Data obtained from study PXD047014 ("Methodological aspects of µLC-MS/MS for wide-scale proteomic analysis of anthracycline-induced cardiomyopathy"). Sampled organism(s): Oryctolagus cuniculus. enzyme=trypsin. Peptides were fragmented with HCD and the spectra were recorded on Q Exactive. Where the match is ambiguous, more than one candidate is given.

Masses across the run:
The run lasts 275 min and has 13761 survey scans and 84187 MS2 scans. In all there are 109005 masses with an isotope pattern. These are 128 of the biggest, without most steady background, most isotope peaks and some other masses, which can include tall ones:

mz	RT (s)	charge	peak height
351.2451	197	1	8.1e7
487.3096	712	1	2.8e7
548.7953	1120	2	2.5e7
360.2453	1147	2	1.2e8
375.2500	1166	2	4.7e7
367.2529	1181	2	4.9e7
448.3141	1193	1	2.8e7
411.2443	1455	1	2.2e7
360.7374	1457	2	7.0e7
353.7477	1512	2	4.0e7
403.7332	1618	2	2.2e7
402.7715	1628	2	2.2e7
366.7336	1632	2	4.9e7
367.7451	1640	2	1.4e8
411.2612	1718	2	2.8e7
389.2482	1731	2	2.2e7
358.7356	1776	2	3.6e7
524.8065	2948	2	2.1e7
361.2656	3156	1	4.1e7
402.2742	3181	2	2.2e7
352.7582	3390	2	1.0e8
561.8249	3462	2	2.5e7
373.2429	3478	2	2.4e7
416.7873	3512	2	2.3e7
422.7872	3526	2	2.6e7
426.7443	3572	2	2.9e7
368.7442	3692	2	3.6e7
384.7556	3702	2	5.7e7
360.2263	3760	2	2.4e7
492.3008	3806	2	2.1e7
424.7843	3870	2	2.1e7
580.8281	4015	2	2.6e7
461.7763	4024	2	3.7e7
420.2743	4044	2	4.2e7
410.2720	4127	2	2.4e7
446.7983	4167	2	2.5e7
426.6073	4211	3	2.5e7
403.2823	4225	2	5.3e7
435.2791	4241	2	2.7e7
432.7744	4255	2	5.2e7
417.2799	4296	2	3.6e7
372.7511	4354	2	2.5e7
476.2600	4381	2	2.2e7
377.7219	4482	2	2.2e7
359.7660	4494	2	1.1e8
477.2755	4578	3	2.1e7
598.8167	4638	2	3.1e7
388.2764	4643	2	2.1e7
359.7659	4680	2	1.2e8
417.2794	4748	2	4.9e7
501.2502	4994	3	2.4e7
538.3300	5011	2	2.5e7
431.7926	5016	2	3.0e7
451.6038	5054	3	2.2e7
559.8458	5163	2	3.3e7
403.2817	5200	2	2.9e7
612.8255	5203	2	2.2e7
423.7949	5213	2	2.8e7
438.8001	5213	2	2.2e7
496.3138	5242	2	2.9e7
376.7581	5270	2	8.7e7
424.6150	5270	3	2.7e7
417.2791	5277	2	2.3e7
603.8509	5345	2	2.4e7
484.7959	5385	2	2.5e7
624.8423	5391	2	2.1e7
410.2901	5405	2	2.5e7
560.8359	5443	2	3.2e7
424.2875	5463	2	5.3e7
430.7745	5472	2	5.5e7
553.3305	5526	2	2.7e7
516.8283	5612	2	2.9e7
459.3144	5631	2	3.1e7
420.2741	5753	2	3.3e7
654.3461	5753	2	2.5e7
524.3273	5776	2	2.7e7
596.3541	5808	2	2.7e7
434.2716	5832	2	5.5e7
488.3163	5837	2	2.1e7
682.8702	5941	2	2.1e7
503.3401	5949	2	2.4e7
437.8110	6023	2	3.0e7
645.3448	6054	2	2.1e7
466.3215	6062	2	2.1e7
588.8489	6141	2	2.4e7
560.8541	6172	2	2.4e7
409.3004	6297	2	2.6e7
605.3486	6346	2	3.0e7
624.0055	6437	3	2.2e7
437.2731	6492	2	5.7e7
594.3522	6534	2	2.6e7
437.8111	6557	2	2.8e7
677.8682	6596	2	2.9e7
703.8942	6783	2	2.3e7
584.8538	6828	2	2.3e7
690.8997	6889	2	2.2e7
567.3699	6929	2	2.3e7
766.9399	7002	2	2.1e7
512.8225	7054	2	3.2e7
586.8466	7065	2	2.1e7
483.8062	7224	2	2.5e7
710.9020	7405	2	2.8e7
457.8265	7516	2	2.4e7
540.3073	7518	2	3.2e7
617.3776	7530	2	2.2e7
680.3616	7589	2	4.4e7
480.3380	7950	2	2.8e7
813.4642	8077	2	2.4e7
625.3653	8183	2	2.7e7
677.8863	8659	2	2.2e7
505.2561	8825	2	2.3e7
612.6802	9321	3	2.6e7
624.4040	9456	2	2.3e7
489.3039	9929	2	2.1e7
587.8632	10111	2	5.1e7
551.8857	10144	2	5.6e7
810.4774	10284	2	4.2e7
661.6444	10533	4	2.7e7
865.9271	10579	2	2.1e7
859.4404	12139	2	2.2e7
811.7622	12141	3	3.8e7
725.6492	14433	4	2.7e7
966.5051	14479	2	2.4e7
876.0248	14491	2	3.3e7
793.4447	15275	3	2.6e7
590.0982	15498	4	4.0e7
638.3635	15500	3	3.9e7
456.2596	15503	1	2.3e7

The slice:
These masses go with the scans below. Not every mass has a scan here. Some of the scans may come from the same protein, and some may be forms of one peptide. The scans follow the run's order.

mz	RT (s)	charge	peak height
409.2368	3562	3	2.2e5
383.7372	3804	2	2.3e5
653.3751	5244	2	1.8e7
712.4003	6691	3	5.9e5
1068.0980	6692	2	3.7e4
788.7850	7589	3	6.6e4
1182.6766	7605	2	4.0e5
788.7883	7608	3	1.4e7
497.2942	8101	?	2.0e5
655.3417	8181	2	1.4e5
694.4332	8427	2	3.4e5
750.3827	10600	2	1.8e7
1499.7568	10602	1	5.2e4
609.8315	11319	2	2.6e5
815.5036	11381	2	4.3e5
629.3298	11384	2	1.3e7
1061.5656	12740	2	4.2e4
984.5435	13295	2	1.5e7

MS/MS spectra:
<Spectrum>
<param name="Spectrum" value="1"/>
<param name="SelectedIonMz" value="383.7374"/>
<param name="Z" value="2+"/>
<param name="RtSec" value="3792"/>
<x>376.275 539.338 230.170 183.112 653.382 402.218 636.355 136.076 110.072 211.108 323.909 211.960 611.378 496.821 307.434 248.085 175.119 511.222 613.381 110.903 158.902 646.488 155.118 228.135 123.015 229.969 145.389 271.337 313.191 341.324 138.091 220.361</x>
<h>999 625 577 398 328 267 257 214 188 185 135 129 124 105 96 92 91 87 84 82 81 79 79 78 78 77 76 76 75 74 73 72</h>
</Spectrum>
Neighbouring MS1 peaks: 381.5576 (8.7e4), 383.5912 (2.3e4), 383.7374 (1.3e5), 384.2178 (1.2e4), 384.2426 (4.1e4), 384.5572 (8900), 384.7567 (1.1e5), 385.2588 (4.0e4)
Matches: unknown

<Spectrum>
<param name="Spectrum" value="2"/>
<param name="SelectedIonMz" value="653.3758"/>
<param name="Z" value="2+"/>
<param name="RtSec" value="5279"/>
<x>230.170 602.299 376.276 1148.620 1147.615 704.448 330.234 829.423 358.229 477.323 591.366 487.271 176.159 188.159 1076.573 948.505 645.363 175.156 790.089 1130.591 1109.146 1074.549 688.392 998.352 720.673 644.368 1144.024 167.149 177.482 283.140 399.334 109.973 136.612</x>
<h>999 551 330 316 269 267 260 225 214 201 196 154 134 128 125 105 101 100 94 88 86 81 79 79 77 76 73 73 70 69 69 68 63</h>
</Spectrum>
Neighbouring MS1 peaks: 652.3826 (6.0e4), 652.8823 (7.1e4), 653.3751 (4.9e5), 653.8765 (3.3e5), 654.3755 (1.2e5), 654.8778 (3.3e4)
Matches:
#1 (tmt)-QEDLNTK(tmt), probability 0.99
Assignments:
376.276,y1
477.323,y2
591.366,y3
704.448,y4
358.229,b1
487.271,b2
602.299,b3
829.423,b5
330.234,a1
644.368,prec-H2O++
230.170,intact tag

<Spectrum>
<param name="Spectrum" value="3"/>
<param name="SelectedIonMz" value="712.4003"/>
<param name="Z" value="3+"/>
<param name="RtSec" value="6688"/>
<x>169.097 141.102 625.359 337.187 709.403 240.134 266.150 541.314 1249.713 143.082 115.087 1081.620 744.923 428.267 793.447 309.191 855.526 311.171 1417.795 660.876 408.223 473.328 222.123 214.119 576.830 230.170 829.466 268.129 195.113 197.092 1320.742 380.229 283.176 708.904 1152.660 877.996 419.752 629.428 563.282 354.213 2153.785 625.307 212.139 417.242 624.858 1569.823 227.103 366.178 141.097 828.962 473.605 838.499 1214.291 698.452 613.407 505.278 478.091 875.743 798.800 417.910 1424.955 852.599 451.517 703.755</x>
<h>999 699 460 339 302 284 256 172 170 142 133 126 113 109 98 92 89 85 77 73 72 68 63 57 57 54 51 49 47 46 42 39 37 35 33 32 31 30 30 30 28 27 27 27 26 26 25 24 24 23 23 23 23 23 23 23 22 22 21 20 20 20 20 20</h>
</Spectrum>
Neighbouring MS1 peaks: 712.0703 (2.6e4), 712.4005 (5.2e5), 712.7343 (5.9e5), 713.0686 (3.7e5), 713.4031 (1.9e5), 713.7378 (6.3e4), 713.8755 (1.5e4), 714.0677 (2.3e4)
Matches:
#1 AAAPAPAPAPAPAPEPERPK(tmt), probability 0.99
Assignments:
473.328,y2
629.428,y3
855.526,y5
428.267,y5++
1081.620,y7
541.314,y7++
1152.660,y8
576.830,y8++
1249.713,y9
625.359,y9++
1320.742,y10
660.876,y10++
1417.795,y11
709.403,y11++
744.923,y12++
793.447,y13++
828.962,y14++
143.082,b2
214.119,b3
311.171,b4
838.499,y5-NH3
419.752,y5-NH3++
115.087,a2
283.176,a4
141.102,int AP-CO
169.097,int AP
227.103,int PE
240.134,int AAP
266.150,int PAP
337.187,int APAP
505.278,int PAPAPA
563.282,int PAPAPE
230.170,intact tag

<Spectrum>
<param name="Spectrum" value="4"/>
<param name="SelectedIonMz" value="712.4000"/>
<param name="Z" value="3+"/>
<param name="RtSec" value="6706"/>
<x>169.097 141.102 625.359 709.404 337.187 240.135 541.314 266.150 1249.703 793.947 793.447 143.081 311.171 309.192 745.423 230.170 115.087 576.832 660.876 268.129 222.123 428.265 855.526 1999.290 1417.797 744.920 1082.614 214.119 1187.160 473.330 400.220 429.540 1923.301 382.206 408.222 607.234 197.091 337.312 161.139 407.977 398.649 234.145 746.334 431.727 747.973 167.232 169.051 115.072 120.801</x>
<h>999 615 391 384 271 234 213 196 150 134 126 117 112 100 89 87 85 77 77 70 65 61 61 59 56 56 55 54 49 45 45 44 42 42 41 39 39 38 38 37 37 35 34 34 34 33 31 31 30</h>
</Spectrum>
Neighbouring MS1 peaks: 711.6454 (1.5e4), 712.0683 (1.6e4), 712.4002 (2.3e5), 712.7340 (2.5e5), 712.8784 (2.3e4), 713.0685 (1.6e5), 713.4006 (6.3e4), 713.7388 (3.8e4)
The same precursor as scan 3 and at about the same time. The peaks in common include that scan's y8++, y9, y9++, y10++, y11, y11++, y12++ and y13++.
Matches:
#1 AAAPAPAPAPAPAPEPERPK(tmt), probability 0.99
Assignments:
473.330,y2
855.526,y5
428.265,y5++
541.314,y7++
576.832,y8++
1249.703,y9
625.359,y9++
660.876,y10++
1417.797,y11
709.404,y11++
744.920,y12++
793.447,y13++
143.081,b2
214.119,b3
311.171,b4
382.206,b5
115.087,a2
240.135,int AAP
266.150,int PAP
337.187,int APAP
230.170,intact tag
745.423,y12++ 13C
793.947,y13++ 13C

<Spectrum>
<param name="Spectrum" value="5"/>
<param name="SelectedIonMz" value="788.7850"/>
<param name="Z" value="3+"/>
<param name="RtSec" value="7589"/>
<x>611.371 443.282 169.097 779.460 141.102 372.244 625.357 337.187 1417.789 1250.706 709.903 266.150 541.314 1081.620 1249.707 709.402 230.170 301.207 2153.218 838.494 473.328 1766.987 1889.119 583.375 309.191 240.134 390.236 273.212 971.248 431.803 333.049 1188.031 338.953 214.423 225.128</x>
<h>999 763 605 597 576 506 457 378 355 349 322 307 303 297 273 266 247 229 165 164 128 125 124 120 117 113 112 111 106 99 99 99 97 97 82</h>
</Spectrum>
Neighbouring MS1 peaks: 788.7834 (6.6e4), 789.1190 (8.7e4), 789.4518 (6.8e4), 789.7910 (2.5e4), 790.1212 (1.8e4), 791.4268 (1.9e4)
Compared with scan 3, the neutral mass is about 229.15 Da heavier. Shared peaks include that scan's y2, y7, y7++, y9, y9++, y11 and y11++. Shifted by that mass: that scan's b2 to 372.244, b3 to 443.282.
Matches:
#1 (tmt)-AAAPAPAPAPAPAPEPERPK(tmt), probability 0.90
Assignments:
473.328,y2
1081.620,y7
541.314,y7++
1249.707,y9
625.357,y9++
1417.789,y11
709.402,y11++
301.207,b1
372.244,b2
443.282,b3
611.371,b5
779.460,b7
838.494,y5-NH3
273.212,a1
583.375,a5
141.102,int AP-CO
169.097,int AP
240.134,int AAP
266.150,int PAP
337.187,int APAP
230.170,intact tag
709.903,y11++ 13C
1250.706,y9 13C

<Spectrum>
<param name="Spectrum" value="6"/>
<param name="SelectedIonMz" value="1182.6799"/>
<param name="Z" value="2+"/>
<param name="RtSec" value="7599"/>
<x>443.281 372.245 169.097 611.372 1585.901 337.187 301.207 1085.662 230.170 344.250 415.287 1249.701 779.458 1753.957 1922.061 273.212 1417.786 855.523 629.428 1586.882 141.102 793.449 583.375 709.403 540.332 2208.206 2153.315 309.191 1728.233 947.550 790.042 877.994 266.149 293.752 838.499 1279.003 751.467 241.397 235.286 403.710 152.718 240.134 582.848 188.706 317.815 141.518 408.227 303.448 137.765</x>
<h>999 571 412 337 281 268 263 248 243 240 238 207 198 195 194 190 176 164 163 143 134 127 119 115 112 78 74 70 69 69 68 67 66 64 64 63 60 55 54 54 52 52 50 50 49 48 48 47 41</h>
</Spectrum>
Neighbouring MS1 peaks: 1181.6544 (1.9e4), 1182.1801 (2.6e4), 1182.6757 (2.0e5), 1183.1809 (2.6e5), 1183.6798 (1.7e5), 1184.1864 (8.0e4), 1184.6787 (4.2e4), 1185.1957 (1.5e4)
The same neutral mass as scan 5, at another charge and at about the same time. Shared peaks include scan 5's b1, b2, b3, b5, b7, y9, y11 and y11++.
Matches:
#1 (tmt)-AAAPAPAPAPAPAPEPERPK(tmt), probability 0.99
Assignments:
629.428,y3
855.523,y5
1249.701,y9
1417.786,y11
709.403,y11++
1585.901,y13
793.449,y13++
1753.957,y15
1922.061,y17
301.207,b1
372.245,b2
443.281,b3
540.332,b4
611.372,b5
779.458,b7
947.550,b9
838.499,y5-NH3
273.212,a1
344.250,a2
415.287,a3
583.375,a5
751.467,a7
141.102,int AP-CO
169.097,int AP
240.134,int AAP
266.149,int PAP
337.187,int APAP
230.170,intact tag

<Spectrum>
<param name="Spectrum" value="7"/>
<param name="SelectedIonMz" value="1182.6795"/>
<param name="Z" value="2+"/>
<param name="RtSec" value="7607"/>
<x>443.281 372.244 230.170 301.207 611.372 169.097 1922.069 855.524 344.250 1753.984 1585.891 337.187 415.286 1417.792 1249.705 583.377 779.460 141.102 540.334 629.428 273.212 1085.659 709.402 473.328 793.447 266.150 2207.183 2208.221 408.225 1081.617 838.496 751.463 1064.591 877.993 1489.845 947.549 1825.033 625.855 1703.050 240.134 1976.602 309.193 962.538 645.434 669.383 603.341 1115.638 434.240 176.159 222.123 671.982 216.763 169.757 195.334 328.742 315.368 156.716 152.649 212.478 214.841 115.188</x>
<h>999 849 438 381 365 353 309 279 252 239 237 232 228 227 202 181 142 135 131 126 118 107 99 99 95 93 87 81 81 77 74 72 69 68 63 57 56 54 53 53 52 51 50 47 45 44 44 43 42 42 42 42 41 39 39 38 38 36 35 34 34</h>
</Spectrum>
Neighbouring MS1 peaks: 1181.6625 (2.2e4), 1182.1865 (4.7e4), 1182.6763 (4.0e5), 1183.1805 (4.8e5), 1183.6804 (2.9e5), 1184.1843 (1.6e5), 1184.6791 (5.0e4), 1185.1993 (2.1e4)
The same precursor as scan 6 and at about the same time. Recurring here: that scan's y5, y9, y11, y11++, y13, y13++, y15 and y17.
Matches:
#1 (tmt)-AAAPAPAPAPAPAPEPERPK(tmt), probability 0.99
Assignments:
473.328,y2
629.428,y3
855.524,y5
1081.617,y7
1249.705,y9
1417.792,y11
709.402,y11++
1585.891,y13
793.447,y13++
1753.984,y15
1922.069,y17
301.207,b1
372.244,b2
443.281,b3
540.334,b4
611.372,b5
779.460,b7
947.549,b9
1115.638,b11
838.496,y5-NH3
1064.591,y7-NH3
273.212,a1
344.250,a2
415.286,a3
583.377,a5
751.463,a7
141.102,int AP-CO
169.097,int AP
240.134,int AAP
266.150,int PAP
337.187,int APAP
434.240,int PAPAP
230.170,intact tag

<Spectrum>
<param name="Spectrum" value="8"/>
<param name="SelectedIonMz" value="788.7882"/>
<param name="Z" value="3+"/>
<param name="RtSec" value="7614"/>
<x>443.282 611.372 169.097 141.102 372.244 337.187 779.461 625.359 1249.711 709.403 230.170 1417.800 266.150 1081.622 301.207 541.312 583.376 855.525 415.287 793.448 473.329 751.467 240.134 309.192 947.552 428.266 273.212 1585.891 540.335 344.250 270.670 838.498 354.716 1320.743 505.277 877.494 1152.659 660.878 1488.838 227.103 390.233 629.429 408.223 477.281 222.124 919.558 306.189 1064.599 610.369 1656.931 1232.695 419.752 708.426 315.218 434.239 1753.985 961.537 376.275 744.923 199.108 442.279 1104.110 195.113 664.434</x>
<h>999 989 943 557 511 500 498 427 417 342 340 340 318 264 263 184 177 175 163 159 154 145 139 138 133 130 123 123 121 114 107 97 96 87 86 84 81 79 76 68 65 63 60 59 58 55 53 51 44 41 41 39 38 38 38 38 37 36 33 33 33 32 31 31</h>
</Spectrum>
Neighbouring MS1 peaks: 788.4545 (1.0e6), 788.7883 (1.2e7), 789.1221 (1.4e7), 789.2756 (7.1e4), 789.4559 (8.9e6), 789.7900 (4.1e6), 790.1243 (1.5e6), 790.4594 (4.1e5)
The same neutral mass as scan 7, at another charge and at about the same time. Shared peaks include scan 7's y5, y7, y9, y11, y11++, y13, y13++ and y15.
Matches:
#1 (tmt)-AAAPAPAPAPAPAPEPERPK(tmt), probability 0.99
Assignments:
376.275,y1
473.329,y2
629.429,y3
315.218,y3++
855.525,y5
428.266,y5++
1081.622,y7
541.312,y7++
1152.659,y8
1249.711,y9
625.359,y9++
1320.743,y10
660.878,y10++
1417.800,y11
709.403,y11++
1488.838,y12
744.923,y12++
1585.891,y13
793.448,y13++
1656.931,y14
1753.985,y15
877.494,y15++
961.537,y17++
301.207,b1
372.244,b2
443.282,b3
540.335,b4
611.372,b5
708.426,b6
779.461,b7
947.552,b9
838.498,y5-NH3
419.752,y5-NH3++
1064.599,y7-NH3
1232.695,y9-NH3
273.212,a1
344.250,a2
415.287,a3
583.376,a5
751.467,a7
919.558,a9
141.102,int AP-CO
169.097,int AP
199.108,int PE-CO
227.103,int PE
240.134,int AAP
266.150,int PAP
337.187,int APAP
434.239,int PAPAP
505.277,int PAPAPA
230.170,intact tag

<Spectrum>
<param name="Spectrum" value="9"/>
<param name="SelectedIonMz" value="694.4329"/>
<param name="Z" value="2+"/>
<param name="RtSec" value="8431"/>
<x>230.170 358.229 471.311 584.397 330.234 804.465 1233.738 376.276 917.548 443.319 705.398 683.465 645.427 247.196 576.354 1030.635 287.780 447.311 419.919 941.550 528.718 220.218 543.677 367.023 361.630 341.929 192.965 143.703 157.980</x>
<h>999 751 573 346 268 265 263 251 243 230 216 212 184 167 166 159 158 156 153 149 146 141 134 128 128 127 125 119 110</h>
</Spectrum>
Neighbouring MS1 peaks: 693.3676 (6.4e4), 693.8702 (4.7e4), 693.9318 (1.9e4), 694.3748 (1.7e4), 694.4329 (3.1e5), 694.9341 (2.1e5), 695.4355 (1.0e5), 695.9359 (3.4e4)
Matches:
#1 (tmt)-QIIVEEAK(tmt), probability 0.99
Assignments:
376.276,y1
447.311,y2
576.354,y3
705.398,y4
804.465,y5
917.548,y6
1030.635,y7
358.229,b1
471.311,b2
584.397,b3
683.465,b4
941.550,b6
330.234,a1
443.319,a2
230.170,intact tag

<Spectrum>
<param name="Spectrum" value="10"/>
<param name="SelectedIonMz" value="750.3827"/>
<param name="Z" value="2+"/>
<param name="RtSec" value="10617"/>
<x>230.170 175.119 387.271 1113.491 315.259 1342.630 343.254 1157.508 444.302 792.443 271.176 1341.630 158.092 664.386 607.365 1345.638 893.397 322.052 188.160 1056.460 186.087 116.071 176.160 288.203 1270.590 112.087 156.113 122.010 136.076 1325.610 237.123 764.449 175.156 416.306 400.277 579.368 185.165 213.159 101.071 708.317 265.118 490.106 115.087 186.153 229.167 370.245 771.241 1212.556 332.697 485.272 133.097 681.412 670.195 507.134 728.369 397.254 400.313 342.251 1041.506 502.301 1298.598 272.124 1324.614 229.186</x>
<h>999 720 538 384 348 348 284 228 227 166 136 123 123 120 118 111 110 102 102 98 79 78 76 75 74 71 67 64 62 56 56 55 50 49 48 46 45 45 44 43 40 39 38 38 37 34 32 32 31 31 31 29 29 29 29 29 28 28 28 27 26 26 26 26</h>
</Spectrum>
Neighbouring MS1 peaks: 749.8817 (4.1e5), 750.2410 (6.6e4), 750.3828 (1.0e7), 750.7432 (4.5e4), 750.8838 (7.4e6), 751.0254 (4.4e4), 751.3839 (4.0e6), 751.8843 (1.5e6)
Matches:
#1 (tmt)-ITYGQC(mmts)GDVLR, probability 0.99
Assignments:
175.119,y1
288.203,y2
387.271,y3
502.301,y4
708.317,y6
893.397,y8
1056.460,y9
1157.508,y10
343.254,b1
444.302,b2
607.365,b3
664.386,b4
792.443,b5
1113.491,b8
1212.556,b9
158.092,y1-NH3
271.176,y2-NH3
370.245,y3-NH3
485.272,y4-NH3
315.259,a1
416.306,a2
579.368,a3
764.449,a5
185.165,int VL-CO
186.087,int GQ
213.159,int VL
237.123,int TY-CO
265.118,int TY
272.124,int GDV
322.052,int C(mmts)GD
101.071,imm. Q
112.087,imm. R-NH3
136.076,imm. Y
230.170,intact tag

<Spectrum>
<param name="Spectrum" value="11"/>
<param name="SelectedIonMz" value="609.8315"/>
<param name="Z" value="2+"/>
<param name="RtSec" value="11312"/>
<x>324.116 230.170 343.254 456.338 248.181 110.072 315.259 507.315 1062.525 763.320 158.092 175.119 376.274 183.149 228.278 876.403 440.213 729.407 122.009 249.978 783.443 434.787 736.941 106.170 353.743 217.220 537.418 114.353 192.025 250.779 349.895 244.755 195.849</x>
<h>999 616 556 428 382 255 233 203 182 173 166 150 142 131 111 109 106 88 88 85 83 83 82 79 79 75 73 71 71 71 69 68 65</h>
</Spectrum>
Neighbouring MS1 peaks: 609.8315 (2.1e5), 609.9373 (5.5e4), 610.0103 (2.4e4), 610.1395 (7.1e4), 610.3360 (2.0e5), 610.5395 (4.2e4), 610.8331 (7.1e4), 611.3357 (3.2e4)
Matches:
#1 (tmt)-LLPLNDC(mmts)R, probability 0.95
Assignments:
175.119,y1
324.116,y2
763.320,y6
876.403,y7
343.254,b1
456.338,b2
158.092,y1-NH3
315.259,a1
440.213,int PLND
230.170,intact tag

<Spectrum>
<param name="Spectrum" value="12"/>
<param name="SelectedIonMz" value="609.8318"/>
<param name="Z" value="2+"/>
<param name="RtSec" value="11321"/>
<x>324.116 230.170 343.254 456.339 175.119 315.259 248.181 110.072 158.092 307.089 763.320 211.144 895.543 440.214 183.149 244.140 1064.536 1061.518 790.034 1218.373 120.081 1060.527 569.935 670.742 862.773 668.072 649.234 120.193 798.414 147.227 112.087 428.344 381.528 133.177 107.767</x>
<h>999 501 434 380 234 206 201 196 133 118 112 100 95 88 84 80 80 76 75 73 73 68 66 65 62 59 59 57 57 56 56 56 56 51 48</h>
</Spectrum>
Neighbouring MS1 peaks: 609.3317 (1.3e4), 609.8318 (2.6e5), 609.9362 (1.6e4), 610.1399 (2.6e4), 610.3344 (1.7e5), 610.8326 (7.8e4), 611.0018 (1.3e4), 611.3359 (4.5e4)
The same precursor as scan 11 and at about the same time. The peaks in common include scan 11's b1, b2, y1, y2 and y6.
Matches:
#1 (tmt)-LLPLNDC(mmts)R, probability 0.95
Assignments:
175.119,y1
324.116,y2
763.320,y6
343.254,b1
456.339,b2
895.543,b6
158.092,y1-NH3
307.089,y2-NH3
315.259,a1
428.344,a2
183.149,int LP-CO
211.144,int LP
440.214,int PLND
112.087,imm. R-NH3
230.170,intact tag

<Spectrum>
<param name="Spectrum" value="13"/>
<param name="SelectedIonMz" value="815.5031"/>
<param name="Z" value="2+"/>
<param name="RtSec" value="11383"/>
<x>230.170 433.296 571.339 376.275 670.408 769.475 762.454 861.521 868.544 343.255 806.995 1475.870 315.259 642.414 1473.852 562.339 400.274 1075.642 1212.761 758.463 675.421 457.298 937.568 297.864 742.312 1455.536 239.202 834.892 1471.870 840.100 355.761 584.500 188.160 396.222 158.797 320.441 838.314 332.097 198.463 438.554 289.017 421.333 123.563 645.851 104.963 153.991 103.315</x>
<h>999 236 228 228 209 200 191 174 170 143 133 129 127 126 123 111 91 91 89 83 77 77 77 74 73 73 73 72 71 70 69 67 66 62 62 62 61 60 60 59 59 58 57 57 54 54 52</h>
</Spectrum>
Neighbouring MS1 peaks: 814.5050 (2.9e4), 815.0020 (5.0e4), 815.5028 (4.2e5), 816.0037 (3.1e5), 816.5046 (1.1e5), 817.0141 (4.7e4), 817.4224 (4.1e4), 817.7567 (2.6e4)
Matches:
#1 (tmt)-LGGNVVVSLEGK(tmt), probability 0.99
Assignments:
376.275,y1
433.296,y2
562.339,y3
675.421,y4
762.454,y5
861.521,y6
343.255,b1
400.274,b2
457.298,b3
571.339,b4
670.408,b5
769.475,b6
868.544,b7
937.568,b8-H2O
315.259,a1
642.414,a5
230.170,intact tag

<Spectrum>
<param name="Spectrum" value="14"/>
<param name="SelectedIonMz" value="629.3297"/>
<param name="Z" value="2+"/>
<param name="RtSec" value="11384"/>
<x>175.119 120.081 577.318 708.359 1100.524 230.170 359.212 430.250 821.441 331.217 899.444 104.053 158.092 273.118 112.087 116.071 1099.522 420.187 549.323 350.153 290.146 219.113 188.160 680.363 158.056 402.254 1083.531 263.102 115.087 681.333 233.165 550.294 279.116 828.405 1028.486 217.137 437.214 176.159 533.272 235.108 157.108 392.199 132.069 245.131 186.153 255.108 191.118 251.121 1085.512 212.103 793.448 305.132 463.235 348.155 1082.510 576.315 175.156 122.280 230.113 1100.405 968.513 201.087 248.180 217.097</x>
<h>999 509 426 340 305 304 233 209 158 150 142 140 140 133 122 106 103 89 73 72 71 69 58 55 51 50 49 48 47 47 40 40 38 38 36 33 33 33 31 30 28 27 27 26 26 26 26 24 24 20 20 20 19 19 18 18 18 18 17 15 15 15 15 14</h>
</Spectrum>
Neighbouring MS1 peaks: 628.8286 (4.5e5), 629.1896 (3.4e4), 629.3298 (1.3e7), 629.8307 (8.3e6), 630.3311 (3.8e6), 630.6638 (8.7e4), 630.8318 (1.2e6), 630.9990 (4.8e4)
Matches:
#1 (tmt)-EAFMLFDR, probability 0.99
Assignments:
175.119,y1
290.146,y2
437.214,y3
550.294,y4
681.333,y5
828.405,y6
899.444,y7
359.212,b1
430.250,b2
577.318,b3
708.359,b4
821.441,b5
968.513,b6
1083.531,b7
157.108,y1-H2O
158.092,y1-NH3
273.118,y2-NH3
420.187,y3-NH3
533.272,y4-NH3
331.217,a1
402.254,a2
549.323,a3
680.363,a4
793.448,a5
191.118,int AF-CO
217.137,int ML-CO
219.113,int AF
235.108,int FD-CO
245.131,int ML
251.121,int FM-CO
263.102,int FD
279.116,int FM
350.153,int AFM
392.199,int FML
463.235,int AFML
104.053,imm. M
112.087,imm. R-NH3
120.081,imm. F
230.170,intact tag

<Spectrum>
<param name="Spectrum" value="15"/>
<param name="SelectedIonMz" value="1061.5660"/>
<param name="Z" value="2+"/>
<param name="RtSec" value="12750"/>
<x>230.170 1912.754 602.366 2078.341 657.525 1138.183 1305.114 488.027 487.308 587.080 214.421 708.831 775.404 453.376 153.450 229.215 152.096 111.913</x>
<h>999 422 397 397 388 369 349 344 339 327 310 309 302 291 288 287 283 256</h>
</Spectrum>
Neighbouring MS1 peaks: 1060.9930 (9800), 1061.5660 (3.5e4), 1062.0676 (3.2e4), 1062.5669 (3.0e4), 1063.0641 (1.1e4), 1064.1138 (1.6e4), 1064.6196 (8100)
Matches: unknown

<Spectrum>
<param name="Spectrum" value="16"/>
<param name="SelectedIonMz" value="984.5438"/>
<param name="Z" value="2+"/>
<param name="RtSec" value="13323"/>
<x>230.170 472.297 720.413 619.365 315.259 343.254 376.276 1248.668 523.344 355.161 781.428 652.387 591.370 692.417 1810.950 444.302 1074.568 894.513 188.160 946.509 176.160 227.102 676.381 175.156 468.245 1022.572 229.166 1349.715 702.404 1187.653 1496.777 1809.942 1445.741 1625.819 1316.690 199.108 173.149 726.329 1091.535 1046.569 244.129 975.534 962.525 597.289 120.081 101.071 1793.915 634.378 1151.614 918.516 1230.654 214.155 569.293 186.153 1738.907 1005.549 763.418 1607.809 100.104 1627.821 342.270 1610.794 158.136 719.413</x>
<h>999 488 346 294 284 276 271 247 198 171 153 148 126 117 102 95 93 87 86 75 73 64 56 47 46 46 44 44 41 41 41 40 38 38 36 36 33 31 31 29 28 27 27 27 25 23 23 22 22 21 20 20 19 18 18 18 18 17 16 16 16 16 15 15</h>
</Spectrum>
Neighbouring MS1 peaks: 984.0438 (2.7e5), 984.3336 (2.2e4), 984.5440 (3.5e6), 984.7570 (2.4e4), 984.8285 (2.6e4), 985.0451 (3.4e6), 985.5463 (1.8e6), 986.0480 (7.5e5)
Matches:
#1 (tmt)-IEFTPEQIEEFK(tmt), probability 0.99
Assignments:
376.276,y1
523.344,y2
652.387,y3
781.428,y4
894.513,y5
1022.572,y6
1151.614,y7
1248.668,y8
1349.715,y9
1496.777,y10
1625.819,y11
343.254,b1
472.297,b2
619.365,b3
720.413,b4
946.509,b6
1074.568,b7
1187.653,b8
1316.690,b9
1445.741,b10
634.378,y3-H2O
763.418,y4-H2O
1005.549,y6-NH3
1230.654,y8-H2O
1607.809,y11-H2O
702.404,b4-H2O
315.259,a1
444.302,a2
591.370,a3
692.417,a4
918.516,a6
1046.569,a7
975.534,prec-H2O++
199.108,int TP
227.102,int PE
355.161,int PEQ
468.245,int PEQI
597.289,int PEQIE
726.329,int PEQIEE
101.071,imm. Q
120.081,imm. F
230.170,intact tag

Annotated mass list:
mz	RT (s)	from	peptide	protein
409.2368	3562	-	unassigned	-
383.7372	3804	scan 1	unassigned	-
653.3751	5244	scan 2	(tmt)-QEDLNTK(tmt)	MYL3
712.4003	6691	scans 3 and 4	AAAPAPAPAPAPAPEPERPK(tmt)	MYL3
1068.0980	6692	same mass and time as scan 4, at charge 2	AAAPAPAPAPAPAPEPERPK(tmt)	MYL3
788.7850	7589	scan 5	(tmt)-AAAPAPAPAPAPAPEPERPK(tmt)	MYL3
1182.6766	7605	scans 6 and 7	(tmt)-AAAPAPAPAPAPAPEPERPK(tmt)	MYL3
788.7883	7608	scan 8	(tmt)-AAAPAPAPAPAPAPEPERPK(tmt)	MYL3
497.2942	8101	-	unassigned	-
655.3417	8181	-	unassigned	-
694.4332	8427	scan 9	(tmt)-QIIVEEAK(tmt)	CFL2
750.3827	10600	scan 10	(tmt)-ITYGQC(mmts)GDVLR	MYL3
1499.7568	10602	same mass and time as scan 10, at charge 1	(tmt)-ITYGQC(mmts)GDVLR	MYL3
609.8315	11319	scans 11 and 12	(tmt)-LLPLNDC(mmts)R	CFL2
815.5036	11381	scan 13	(tmt)-LGGNVVVSLEGK(tmt)	CFL2
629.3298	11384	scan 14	(tmt)-EAFMLFDR	MYL3
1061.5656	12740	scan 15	unassigned	-
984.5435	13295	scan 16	(tmt)-IEFTPEQIEEFK(tmt)	MYL3

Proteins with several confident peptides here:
- Scans 2, 3, 4, 5, 6, 7, 8, 10, 14 and 16: 5 peptides of Myosin light chain 3 (MYL3, G1T375). These scans cover residues 63-82, 113-132, 140-150 and 170-176 of its 305 residues.
- Scans 9, 11, 12 and 13: 3 peptides of Cofilin 2 (CFL2, G1SX37). These scans cover residues 75-82, 103-110 and 182-193 of its 195 residues.